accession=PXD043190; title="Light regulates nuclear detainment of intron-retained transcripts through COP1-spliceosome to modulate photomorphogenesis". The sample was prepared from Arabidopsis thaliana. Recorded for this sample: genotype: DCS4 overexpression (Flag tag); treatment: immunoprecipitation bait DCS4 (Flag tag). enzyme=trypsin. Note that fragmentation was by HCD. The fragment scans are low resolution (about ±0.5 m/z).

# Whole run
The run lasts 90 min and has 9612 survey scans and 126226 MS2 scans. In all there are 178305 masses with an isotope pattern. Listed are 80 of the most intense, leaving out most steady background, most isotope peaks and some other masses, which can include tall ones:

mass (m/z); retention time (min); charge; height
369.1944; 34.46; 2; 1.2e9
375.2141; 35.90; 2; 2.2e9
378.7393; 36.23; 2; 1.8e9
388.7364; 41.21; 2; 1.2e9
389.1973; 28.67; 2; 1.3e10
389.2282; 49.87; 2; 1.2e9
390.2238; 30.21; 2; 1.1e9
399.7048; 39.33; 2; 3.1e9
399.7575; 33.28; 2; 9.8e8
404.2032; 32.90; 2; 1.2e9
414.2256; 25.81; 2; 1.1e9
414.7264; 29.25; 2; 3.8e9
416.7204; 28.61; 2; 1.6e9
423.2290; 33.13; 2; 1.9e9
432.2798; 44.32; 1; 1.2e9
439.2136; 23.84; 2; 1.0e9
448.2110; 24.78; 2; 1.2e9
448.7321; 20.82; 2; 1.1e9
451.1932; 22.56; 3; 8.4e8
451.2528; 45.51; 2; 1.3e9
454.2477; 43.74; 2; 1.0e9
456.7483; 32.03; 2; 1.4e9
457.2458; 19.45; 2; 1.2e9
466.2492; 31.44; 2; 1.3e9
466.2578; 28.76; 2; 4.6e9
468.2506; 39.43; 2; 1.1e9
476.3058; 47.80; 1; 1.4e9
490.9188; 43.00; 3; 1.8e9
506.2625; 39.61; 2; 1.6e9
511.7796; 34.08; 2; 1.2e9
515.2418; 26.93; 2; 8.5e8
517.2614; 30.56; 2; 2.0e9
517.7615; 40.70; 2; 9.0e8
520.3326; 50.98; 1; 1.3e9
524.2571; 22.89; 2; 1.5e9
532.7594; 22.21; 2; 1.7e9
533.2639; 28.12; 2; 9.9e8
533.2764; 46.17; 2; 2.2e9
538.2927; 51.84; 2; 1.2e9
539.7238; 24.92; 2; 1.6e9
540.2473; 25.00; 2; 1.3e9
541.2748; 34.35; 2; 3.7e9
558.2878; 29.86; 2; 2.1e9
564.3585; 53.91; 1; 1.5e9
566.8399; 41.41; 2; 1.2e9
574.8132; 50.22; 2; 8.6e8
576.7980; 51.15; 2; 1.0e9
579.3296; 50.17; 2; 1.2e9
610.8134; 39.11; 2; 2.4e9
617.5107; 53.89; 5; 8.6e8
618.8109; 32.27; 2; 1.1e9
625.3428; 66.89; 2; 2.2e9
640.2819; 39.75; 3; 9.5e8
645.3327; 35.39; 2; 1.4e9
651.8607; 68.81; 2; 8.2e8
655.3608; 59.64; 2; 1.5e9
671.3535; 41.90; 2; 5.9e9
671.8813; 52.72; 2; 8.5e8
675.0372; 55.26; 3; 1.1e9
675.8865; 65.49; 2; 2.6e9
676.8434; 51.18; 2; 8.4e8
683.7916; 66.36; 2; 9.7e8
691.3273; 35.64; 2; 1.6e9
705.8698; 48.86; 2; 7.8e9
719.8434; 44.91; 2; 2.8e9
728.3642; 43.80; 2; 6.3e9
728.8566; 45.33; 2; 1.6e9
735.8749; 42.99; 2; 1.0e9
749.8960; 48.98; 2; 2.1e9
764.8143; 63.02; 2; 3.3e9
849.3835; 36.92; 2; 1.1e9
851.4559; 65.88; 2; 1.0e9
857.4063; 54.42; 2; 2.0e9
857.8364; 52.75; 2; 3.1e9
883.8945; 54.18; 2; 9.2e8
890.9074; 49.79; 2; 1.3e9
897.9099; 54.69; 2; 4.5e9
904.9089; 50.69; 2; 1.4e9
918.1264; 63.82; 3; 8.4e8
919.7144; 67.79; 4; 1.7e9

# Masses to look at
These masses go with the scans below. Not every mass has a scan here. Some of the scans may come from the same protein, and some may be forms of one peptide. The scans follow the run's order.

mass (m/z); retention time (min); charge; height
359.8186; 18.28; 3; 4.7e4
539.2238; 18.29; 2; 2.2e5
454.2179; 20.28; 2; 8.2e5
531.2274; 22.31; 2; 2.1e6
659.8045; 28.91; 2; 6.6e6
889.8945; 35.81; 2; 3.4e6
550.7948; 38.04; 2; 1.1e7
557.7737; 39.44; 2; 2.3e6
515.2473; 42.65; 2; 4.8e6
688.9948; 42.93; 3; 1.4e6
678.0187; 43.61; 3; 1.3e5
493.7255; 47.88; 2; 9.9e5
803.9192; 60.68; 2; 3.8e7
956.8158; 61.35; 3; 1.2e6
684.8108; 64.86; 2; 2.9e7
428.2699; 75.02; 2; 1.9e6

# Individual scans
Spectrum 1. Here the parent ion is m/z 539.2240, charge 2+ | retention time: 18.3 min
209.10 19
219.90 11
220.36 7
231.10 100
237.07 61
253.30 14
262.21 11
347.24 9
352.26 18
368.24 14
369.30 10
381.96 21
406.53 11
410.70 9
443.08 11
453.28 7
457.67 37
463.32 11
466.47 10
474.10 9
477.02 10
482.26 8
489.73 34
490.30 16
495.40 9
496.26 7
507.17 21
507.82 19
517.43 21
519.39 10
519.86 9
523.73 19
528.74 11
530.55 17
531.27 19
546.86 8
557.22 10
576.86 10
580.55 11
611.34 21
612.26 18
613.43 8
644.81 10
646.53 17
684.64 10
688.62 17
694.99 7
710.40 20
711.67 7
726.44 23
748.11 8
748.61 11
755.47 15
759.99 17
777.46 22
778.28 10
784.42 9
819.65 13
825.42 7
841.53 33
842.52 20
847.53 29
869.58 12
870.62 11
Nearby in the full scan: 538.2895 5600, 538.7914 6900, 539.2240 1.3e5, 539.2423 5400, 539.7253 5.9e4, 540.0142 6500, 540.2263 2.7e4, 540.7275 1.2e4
Putative peptide: VHDNPM(ox)HPD (99%)
Protein: Fructokinase-like 1, chloroplastic (FLN1, Q9M394)
Fragment matches:
- 209.10: a2
- 231.10: y2
- 237.07: b2
- 352.26: b3
- 368.24: y3
- 466.47: b4
- 489.73: y8 2+
- 530.55: p-H2O 2+
- 710.40: b6
- 726.44: y6
- 841.53: y7
- 842.52: y7 iso1
- 847.53: b7

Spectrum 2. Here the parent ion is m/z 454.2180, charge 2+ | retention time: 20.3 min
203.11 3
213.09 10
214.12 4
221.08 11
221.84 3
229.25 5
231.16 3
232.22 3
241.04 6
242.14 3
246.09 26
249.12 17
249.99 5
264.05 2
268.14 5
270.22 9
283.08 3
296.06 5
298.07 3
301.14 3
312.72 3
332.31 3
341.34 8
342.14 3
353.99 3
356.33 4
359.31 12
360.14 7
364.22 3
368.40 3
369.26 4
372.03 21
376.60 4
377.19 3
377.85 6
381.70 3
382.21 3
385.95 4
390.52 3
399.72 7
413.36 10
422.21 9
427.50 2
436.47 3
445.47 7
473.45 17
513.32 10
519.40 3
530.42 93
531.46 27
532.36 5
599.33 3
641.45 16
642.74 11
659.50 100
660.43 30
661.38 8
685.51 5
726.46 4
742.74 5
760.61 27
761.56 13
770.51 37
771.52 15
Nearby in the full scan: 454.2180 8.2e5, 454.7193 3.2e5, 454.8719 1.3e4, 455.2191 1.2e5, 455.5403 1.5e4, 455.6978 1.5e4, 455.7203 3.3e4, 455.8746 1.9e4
Putative peptide: M(ox)TEGNIAR (99%)
Protein: Dihydrolipoyllysine-residue acetyltransferase component 2 of pyruvate dehydrogenase complex, mitochondrial (At3g13930, Q8RWN9) (or a close relative)
Fragment matches:
- 221.08: a2
- 229.25: y2-NH3
- 231.16: b2-H2O
- 246.09: y2
- 249.12: b2
- 341.34: y3-H2O
- 359.31: y3
- 372.03: y7-H2O 2+
- 473.45: y4
- 513.32: y5-NH3
- 530.42: y5
- 531.46: y5 iso1
- 641.45: y6-H2O
- 659.50: y6
- 660.43: y6 iso1
- 760.61: y7
- 761.56: y7 iso1

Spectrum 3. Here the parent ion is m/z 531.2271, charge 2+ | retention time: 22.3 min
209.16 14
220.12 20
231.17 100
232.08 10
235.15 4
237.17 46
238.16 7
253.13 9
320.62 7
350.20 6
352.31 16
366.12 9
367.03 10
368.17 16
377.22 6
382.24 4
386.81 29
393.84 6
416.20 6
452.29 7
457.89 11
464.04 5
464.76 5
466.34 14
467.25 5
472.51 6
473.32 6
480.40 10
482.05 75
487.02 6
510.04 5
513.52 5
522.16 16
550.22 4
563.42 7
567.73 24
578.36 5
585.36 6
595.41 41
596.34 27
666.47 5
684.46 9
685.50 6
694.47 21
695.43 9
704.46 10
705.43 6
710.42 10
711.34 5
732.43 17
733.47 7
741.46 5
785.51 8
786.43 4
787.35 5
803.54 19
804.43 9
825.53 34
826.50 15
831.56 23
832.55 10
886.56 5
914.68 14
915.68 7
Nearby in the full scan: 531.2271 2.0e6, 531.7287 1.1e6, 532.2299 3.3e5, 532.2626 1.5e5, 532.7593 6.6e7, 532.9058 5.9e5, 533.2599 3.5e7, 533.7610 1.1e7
Against scan 1, this peptide measures about 15.99 Da lighter. Shared peaks include scan 1's b2, b3, b4, y2 and y3. Moved by the same mass, divided by the ion's charge: that scan's b6 to 694.47, b7 to 831.56, y6 to 710.42, y7 to 825.53, y8 2+ to 482.05.
Putative peptide: VHDNPMHPD (99%)
Protein: Fructokinase-like 1, chloroplastic (FLN1, Q9M394)
Fragment matches:
- 209.16: a2
- 231.17: y2
- 237.17: b2
- 350.20: y3-H2O
- 352.31: b3
- 368.17: y3
- 466.34: b4
- 467.25: b4 iso1
- 482.05: y8 2+
- 522.16: p-H2O 2+
- 563.42: b5
- 578.36: y5-H2O
- 596.34: y5
- 666.47: a6
- 694.47: b6
- 695.43: b6 iso1
- 710.42: y6
- 711.34: y6 iso1
- 825.53: y7
- 826.50: y7 iso1
- 831.56: b7
- 832.55: b7 iso1

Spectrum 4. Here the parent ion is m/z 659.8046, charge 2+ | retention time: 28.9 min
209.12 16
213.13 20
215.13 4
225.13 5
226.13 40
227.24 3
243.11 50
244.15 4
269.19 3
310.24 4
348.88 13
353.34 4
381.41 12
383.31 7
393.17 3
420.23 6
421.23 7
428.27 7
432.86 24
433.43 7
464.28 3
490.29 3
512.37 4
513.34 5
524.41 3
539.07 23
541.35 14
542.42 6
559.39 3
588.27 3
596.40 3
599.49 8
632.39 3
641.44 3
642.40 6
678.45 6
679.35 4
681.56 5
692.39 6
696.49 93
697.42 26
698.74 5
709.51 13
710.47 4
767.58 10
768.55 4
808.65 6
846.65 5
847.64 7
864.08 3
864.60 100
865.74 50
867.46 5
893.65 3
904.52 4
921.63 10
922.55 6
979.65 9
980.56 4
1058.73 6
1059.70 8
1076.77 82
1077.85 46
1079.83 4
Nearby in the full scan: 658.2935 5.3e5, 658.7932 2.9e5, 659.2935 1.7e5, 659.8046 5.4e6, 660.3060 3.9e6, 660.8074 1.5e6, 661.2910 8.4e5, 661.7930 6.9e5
Putative peptide: NQPDPAPSENLH (99%)
Protein: hypothetical protein (AXX17_At1g17890, A0A178W6J0)
Fragment matches:
- 243.11: b2
- 269.19: y2
- 348.88: y6 2+
- 383.31: y3
- 432.86: y8 2+
- 512.37: y4
- 524.41: a5
- 539.07: y10 2+
- 599.49: y5
- 678.45: y6-H2O
- 696.49: y6
- 697.42: y6 iso1
- 767.58: y7
- 768.55: y7 iso1
- 846.65: y8-H2O
- 847.64: y8-NH3
- 864.60: y8
- 865.74: y8 iso1
- 979.65: y9
- 980.56: y9 iso1
- 1058.73: y10-H2O
- 1059.70: y10-NH3
- 1076.77: y10
- 1077.85: y10 iso1

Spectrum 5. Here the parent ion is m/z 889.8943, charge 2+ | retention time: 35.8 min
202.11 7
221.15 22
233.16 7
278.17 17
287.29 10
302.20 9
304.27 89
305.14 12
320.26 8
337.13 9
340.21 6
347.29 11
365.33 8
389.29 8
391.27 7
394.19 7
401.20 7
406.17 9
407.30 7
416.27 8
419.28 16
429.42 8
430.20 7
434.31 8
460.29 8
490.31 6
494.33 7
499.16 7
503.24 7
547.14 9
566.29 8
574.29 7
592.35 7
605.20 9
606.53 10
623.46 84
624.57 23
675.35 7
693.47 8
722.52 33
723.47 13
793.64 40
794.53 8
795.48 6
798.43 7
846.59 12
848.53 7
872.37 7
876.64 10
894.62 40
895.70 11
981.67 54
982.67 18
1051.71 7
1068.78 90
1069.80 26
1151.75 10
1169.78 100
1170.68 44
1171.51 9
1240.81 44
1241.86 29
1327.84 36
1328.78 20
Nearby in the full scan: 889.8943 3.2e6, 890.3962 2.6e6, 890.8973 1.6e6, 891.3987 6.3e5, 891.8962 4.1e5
Putative peptide: YGGSSSATSSTAVGFDER (99%)
Protein: Histone deacetylase 15 (HDA15, Q8GXJ1)
Fragment matches:
- 221.15: b2
- 278.17: b3
- 287.29: y2-NH3
- 304.27: y2
- 347.29: b4-H2O
- 365.33: b4
- 419.28: y3
- 434.31: b5-H2O
- 566.29: y4
- 592.35: b7-H2O
- 606.53: y5-NH3
- 623.46: y5
- 624.57: y5 iso1
- 693.47: b8-H2O
- 722.52: y6
- 723.47: y6 iso1
- 793.64: y7
- 794.53: y7 iso1
- 798.43: b9
- 876.64: y8-H2O
- 894.62: y8
- 895.70: y8 iso1
- 981.67: y9
- 982.67: y9 iso1
- 1051.71: y10-NH3
- 1068.78: y10
- 1069.80: y10 iso1
- 1151.75: y11-H2O
- 1169.78: y11
- 1170.68: y11 iso1
- 1240.81: y12
- 1241.86: y12 iso1
- 1327.84: y13
- 1328.78: y13 iso1

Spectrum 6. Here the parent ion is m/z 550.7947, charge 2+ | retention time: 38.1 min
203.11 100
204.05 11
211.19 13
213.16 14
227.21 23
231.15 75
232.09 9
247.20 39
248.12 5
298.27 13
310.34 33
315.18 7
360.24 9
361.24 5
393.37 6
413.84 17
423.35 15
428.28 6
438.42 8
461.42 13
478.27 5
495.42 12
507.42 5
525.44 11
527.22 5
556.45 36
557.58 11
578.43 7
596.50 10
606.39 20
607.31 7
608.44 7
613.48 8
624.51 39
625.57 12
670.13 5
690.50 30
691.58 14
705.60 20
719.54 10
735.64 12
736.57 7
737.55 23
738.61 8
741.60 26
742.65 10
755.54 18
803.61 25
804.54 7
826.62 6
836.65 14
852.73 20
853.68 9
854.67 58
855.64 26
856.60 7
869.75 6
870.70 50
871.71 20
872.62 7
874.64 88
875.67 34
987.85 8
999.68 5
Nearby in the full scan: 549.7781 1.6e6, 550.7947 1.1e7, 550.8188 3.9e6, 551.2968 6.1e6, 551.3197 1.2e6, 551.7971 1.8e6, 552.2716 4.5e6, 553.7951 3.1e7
Putative peptide: TEEGKPLVLD (99%)
Protein: Aspartate aminotransferase, cytoplasmic isozyme 1 (ASP2, P46645) (or a close relative)
Fragment matches:
- 203.11: a2
- 213.16: b2-H2O
- 231.15: b2
- 247.20: y2
- 360.24: b3
- 556.45: y5
- 557.58: y5 iso1
- 624.51: b6-H2O
- 625.57: b6-H2O iso1
- 737.55: b7-H2O
- 741.60: y7
- 742.65: y7 iso1
- 755.54: b7
- 826.62: a8
- 836.65: b8-H2O
- 854.67: b8
- 855.64: b8 iso1
- 870.70: y8
- 871.71: y8 iso1
- 999.68: y9

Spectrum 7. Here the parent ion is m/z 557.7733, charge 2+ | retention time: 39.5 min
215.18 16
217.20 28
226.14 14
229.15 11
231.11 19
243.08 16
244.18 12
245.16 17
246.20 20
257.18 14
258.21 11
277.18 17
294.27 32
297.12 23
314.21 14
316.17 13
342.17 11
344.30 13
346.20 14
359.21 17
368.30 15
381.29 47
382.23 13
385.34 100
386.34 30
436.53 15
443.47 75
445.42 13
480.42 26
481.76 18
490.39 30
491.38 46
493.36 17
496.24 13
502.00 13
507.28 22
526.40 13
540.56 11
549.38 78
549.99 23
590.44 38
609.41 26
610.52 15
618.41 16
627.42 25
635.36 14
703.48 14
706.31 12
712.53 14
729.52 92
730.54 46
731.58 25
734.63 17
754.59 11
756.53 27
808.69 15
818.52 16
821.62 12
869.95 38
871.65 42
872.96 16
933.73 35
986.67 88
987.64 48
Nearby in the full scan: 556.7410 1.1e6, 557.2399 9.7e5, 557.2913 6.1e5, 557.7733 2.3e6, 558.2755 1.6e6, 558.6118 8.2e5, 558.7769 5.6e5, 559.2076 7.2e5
Putative peptide: KDDFEVSFK (99%)
Protein: Pentatricopeptide repeat-containing protein MRL1, chloroplastic (MRL1, Q0WLC6)
Fragment matches:
- 294.27: y2
- 342.17: b3-NH3
- 359.21: b3
- 381.29: y3
- 382.23: y3 iso1
- 436.53: y7 2+
- 480.42: y4
- 609.41: y5
- 635.36: b5
- 756.53: y6
- 821.62: b7
- 871.65: y7
- 986.67: y8
- 987.64: y8 iso1

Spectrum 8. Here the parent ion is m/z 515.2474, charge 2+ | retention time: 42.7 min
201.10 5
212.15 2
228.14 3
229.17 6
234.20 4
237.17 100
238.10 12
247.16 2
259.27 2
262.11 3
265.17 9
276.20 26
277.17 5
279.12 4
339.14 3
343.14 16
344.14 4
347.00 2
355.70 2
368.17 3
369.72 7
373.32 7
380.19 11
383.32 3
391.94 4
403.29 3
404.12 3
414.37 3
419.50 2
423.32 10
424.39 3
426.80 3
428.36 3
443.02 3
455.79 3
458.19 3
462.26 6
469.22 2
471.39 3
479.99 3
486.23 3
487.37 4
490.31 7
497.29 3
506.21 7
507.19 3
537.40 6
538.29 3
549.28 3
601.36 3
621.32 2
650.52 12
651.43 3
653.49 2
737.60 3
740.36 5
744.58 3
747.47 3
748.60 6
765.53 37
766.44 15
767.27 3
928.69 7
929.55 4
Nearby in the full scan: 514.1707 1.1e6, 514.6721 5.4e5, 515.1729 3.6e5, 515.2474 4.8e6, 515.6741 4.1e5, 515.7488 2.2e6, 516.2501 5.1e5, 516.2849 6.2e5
Putative peptide: TYDLNFKE (99%)
Protein: Bifunctional enolase 2/transcriptional activator (ENO2, P25696)
Fragment matches:
- 237.17: a2
- 247.16: b2-H2O
- 259.27: y2-NH3
- 265.17: b2
- 276.20: y2
- 380.19: b3
- 423.32: y3
- 424.39: y3 iso1
- 537.40: y4
- 650.52: y5
- 651.43: y5 iso1
- 747.47: y6-H2O
- 765.53: y6
- 766.44: y6 iso1
- 928.69: y7
- 929.55: y7 iso1

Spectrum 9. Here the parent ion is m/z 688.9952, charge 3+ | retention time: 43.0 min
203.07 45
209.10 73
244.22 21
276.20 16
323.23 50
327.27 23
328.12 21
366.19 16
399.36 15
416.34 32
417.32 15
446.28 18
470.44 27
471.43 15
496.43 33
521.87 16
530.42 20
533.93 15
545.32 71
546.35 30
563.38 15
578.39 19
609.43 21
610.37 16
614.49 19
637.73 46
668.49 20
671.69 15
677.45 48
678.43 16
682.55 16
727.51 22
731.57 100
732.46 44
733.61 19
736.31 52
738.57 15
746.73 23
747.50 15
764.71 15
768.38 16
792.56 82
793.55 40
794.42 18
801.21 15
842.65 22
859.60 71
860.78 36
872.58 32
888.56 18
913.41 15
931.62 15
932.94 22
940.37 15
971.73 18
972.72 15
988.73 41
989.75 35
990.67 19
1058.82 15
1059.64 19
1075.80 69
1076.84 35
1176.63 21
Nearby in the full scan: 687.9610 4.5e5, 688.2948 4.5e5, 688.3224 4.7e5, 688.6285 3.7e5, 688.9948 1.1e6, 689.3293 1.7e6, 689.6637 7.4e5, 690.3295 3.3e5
Putative peptide: AHNPTGVDPTSEQWEQIR (99%)
Protein: Aspartate aminotransferase, cytoplasmic isozyme 1 (ASP2, P46645)
Fragment matches:
- 209.10: b2
- 323.23: b3
- 399.36: y3-NH3
- 416.34: y3
- 530.42: b11-H2O 2+
- 545.32: y4
- 546.35: y4 iso1
- 578.39: b6
- 637.73: y10 2+
- 677.45: b7
- 678.43: b7 iso1
- 731.57: y5
- 732.46: y5 iso1
- 792.56: b8
- 793.55: b8 iso1
- 859.60: y6
- 860.78: y6 iso1
- 988.73: y7
- 1059.64: b11-H2O
- 1075.80: y8
- 1076.84: y8 iso1
- 1176.63: y9

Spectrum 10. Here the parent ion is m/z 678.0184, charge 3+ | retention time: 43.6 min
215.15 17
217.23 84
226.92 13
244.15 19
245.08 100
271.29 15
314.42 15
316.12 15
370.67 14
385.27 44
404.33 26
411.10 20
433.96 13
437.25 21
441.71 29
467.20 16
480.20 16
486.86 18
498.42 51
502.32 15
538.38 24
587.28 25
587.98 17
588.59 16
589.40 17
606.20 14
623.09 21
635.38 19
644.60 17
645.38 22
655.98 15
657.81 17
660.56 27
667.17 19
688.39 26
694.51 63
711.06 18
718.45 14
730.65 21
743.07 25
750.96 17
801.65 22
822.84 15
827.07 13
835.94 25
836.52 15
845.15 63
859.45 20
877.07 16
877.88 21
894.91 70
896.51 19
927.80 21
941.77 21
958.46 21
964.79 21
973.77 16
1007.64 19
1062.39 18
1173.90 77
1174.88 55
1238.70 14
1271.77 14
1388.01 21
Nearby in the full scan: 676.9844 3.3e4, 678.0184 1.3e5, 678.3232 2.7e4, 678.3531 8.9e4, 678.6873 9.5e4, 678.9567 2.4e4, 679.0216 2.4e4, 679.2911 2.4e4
Putative peptide: DEVSTLTIVTDKPAQGTEK (99%)
Protein: ASI1-immunoprecipitated protein 3 (AIPP3, Q8RXT5)
Fragment matches:
- 217.23: a2
- 245.08: b2
- 480.20: b9 2+
- 645.38: b6
- 694.51: y13 2+
- 730.65: y7
- 750.96: y14 2+
- 801.65: y15 2+
- 845.15: y16 2+
- 859.45: b8
- 894.91: y17 2+
- 973.77: y9
- 1173.90: y11
- 1174.88: y11 iso1
- 1388.01: y13

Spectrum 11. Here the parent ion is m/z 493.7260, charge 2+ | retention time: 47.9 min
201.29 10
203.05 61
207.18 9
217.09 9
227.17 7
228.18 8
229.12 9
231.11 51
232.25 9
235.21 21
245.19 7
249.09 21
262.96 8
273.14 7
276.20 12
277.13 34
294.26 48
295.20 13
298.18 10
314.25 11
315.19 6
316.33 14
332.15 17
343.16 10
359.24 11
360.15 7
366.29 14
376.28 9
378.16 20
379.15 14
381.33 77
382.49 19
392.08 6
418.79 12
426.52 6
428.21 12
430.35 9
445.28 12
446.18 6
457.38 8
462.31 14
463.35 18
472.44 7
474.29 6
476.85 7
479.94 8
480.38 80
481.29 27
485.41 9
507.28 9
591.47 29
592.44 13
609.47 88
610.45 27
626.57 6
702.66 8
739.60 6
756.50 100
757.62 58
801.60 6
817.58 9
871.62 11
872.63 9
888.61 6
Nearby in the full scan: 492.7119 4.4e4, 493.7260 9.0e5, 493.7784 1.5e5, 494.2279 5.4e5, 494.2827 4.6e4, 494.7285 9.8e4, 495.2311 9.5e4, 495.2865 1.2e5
Against scan 7, the neutral mass is about 128.09 Da lighter. The peaks in common include that scan's y2, y3, y4, y5, y6 and y7. Moved by the same mass: scan 7's b3 to 231.11 (b2 here), b5 to 507.28 (b4 here).
Putative peptide: DDFEVSFK (99%)
Protein: Pentatricopeptide repeat-containing protein MRL1, chloroplastic (MRL1, Q0WLC6)
Fragment matches:
- 203.05: a2
- 231.11: b2
- 276.20: y2-H2O
- 294.26: y2
- 378.16: b3
- 381.33: y3
- 382.49: y3 iso1
- 462.31: y4-H2O
- 463.35: y4-NH3
- 480.38: y4
- 481.29: y4 iso1
- 507.28: b4
- 609.47: y5
- 610.45: y5 iso1
- 739.60: y6-NH3
- 756.50: y6
- 757.62: y6 iso1
- 871.62: y7

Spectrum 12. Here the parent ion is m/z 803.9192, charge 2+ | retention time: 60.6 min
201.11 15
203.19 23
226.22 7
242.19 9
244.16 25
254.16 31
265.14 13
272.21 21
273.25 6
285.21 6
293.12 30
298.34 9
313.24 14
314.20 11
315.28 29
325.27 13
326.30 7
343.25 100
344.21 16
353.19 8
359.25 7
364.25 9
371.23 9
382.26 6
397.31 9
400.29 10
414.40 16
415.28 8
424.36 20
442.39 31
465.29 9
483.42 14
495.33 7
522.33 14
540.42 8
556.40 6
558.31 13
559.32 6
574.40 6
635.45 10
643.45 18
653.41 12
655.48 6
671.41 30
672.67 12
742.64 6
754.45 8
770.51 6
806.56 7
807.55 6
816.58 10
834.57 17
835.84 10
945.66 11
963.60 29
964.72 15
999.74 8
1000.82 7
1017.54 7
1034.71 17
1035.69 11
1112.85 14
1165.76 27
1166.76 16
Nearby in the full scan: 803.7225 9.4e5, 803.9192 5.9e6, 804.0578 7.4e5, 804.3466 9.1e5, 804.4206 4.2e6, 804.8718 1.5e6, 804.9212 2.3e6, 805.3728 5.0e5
Putative peptide: VTAAVPSGASTGIYEAL (99%)
Protein: Bifunctional enolase 2/transcriptional activator (ENO2, P25696)
Fragment matches:
- 201.11: b2
- 203.19: y2
- 244.16: a3
- 254.16: b3-H2O
- 272.21: b3
- 315.28: a4
- 325.27: b4-H2O
- 343.25: b4
- 414.40: a5
- 424.36: b5-H2O
- 442.39: b5
- 495.33: y4
- 655.48: a8
- 754.45: b9
- 963.60: y10-H2O
- 964.72: y10-H2O iso1
- 999.74: b12
- 1165.76: y12
- 1166.76: y12 iso1

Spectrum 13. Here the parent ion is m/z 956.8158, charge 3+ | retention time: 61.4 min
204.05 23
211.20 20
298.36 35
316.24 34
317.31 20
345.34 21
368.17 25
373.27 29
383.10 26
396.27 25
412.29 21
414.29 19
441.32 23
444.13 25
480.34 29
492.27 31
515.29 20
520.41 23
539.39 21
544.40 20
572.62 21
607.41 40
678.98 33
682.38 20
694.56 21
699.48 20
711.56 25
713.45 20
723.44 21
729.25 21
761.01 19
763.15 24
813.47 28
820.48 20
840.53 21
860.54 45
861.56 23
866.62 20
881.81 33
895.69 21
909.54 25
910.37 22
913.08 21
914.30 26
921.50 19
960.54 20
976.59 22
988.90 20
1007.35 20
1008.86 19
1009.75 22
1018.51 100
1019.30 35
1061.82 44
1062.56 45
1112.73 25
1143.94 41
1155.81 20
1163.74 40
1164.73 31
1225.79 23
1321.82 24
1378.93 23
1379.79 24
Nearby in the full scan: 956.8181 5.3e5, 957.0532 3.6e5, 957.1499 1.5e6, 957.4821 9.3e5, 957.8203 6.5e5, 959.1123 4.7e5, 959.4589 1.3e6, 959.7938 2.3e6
Putative peptide: AGVPAFGFSPISNTPSLLHDHNEYLGK (99%)
Protein: N-acyl-aliphatic-L-amino acid amidohydrolase (F20D10.340, Q9SZM2)
Fragment matches:
- 204.05: y2
- 396.27: b5
- 480.34: y4
- 713.45: y12 2+ or b15-H2O 2+
- 723.44: y6
- 813.47: b17-H2O 2+
- 860.54: y7
- 861.56: y7 iso1
- 913.08: y16 2+
- 914.30: y25 3+
- 1018.51: y18 2+
- 1061.82: y19 2+
- 1112.73: y9
- 1163.74: y21 2+
- 1225.79: y10

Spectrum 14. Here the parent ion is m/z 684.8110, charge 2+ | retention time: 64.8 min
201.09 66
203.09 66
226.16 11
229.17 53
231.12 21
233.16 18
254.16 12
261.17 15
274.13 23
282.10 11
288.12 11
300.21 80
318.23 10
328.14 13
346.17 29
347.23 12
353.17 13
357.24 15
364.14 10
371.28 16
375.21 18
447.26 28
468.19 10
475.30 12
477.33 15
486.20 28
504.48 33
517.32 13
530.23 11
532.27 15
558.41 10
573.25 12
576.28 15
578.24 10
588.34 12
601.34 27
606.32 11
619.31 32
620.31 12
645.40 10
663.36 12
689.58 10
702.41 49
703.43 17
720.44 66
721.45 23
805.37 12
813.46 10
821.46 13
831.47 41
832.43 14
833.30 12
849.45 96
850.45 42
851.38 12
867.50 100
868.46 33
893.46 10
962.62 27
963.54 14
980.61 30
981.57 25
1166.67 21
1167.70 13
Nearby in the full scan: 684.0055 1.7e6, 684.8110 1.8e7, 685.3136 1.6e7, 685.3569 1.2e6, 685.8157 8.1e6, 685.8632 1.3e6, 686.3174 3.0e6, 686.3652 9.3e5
Putative peptide: SGETEDTFIADLA (99%)
Protein: Bifunctional enolase 2/transcriptional activator (ENO2, P25696)
Fragment matches:
- 274.13: b3
- 318.23: y3
- 357.24: b4-H2O
- 375.21: b4
- 504.48: b5
- 601.34: b6-H2O
- 619.31: b6
- 620.31: b6 iso1
- 702.41: b7-H2O
- 703.43: b7-H2O iso1
- 720.44: b7
- 721.45: b7 iso1
- 849.45: b8-H2O
- 850.45: b8-H2O iso1
- 867.50: b8
- 868.46: b8 iso1
- 962.62: b9-H2O
- 963.54: b9-H2O iso1
- 980.61: b9
- 1166.67: b11
- 1167.70: b11 iso1

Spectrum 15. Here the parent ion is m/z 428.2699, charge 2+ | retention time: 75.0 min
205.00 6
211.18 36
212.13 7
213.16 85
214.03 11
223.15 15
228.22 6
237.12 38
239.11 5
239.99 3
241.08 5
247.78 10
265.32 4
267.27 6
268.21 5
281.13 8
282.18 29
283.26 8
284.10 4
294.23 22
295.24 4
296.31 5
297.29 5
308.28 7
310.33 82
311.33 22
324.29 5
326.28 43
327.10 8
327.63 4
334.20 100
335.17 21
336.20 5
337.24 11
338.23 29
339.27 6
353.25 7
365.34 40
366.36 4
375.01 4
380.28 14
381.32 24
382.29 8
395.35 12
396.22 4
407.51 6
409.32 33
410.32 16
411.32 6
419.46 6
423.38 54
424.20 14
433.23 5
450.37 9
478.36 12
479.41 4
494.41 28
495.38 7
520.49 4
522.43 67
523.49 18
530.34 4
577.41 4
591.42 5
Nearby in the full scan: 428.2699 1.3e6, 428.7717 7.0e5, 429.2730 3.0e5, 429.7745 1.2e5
Putative peptide: IVLPVPAF (95%)
Protein: Bifunctional enolase 2/transcriptional activator (ENO2, P25696)
Fragment matches:
- 213.16: b2
- 237.12: y2
- 308.28: b3-H2O
- 326.28: b3
- 334.20: y3
- 395.35: a4
- 423.38: b4
- 424.20: b4 iso1
- 433.23: y4
- 494.41: a5
- 522.43: b5
- 523.49: b5 iso1
- 530.34: y5

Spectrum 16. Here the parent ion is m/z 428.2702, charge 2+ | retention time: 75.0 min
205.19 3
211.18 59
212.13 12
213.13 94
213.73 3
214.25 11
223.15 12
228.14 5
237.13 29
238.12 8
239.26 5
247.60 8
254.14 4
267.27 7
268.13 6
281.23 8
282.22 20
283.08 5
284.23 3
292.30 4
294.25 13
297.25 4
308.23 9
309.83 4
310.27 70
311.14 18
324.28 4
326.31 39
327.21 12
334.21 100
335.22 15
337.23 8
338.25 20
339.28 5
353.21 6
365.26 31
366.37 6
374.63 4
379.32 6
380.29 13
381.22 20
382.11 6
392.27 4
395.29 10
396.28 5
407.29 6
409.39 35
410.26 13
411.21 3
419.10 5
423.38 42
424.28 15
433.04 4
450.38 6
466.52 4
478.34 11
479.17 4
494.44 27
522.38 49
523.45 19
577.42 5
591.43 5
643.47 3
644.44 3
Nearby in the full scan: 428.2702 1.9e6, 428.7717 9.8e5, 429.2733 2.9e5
Same precursor as scan 15 and at about the same time. Recurring here: scan 15's b2, b3, b4, b5, y2 and y3.
Putative peptide: IVLPVPAF (90%)
Protein: Bifunctional enolase 2/transcriptional activator (ENO2, P25696)
Fragment matches:
- 213.13: b2
- 237.13: y2
- 308.23: b3-H2O
- 326.31: b3
- 334.21: y3
- 395.29: a4
- 423.38: b4
- 424.28: b4 iso1
- 494.44: a5
- 522.38: b5
- 523.45: b5 iso1
- 643.47: y6

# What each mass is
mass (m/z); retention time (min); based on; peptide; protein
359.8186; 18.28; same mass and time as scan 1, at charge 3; VHDNPM(ox)HPD; FLN1
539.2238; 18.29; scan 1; VHDNPM(ox)HPD; FLN1
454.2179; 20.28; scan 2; M(ox)TEGNIAR; At3g13930 (or a close relative)
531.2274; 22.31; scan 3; VHDNPMHPD; FLN1
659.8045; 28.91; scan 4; NQPDPAPSENLH; hypothetical protein (A0A178W6J0)
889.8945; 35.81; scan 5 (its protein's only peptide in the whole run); YGGSSSATSSTAVGFDER; HDA15 (rests on one peptide)
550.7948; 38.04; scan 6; TEEGKPLVLD; ASP2 (or a close relative)
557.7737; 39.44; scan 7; KDDFEVSFK; MRL1
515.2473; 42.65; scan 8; TYDLNFKE; ENO2
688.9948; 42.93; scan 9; AHNPTGVDPTSEQWEQIR; ASP2
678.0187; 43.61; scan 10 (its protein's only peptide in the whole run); DEVSTLTIVTDKPAQGTEK; AIPP3 (rests on one peptide)
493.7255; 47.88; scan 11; DDFEVSFK; MRL1
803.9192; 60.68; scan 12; VTAAVPSGASTGIYEAL; ENO2
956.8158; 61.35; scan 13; AGVPAFGFSPISNTPSLLHDHNEYLGK; F20D10.340
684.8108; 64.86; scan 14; SGETEDTFIADLA; ENO2
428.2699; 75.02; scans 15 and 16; IVLPVPAF; ENO2

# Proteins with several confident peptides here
- Scans 6 and 9: 2 peptides of Aspartate aminotransferase, cytoplasmic isozyme 1 (ASP2, P46645). These scans cover residues 41-50 and 185-202 of its 405 residues. 1 of the peptides could also come from a close relative.
- Scans 7 and 11: 2 peptides of Pentatricopeptide repeat-containing protein MRL1, chloroplastic (MRL1, Q0WLC6). These scans cover residues 797-805 of its 1089 residues.
- Scans 8, 12, 14, 15 and 16: 4 peptides of Bifunctional enolase 2/transcriptional activator (ENO2, P25696). These scans cover residues 33-49, 148-155, 262-269 and 382-394 of its 444 residues.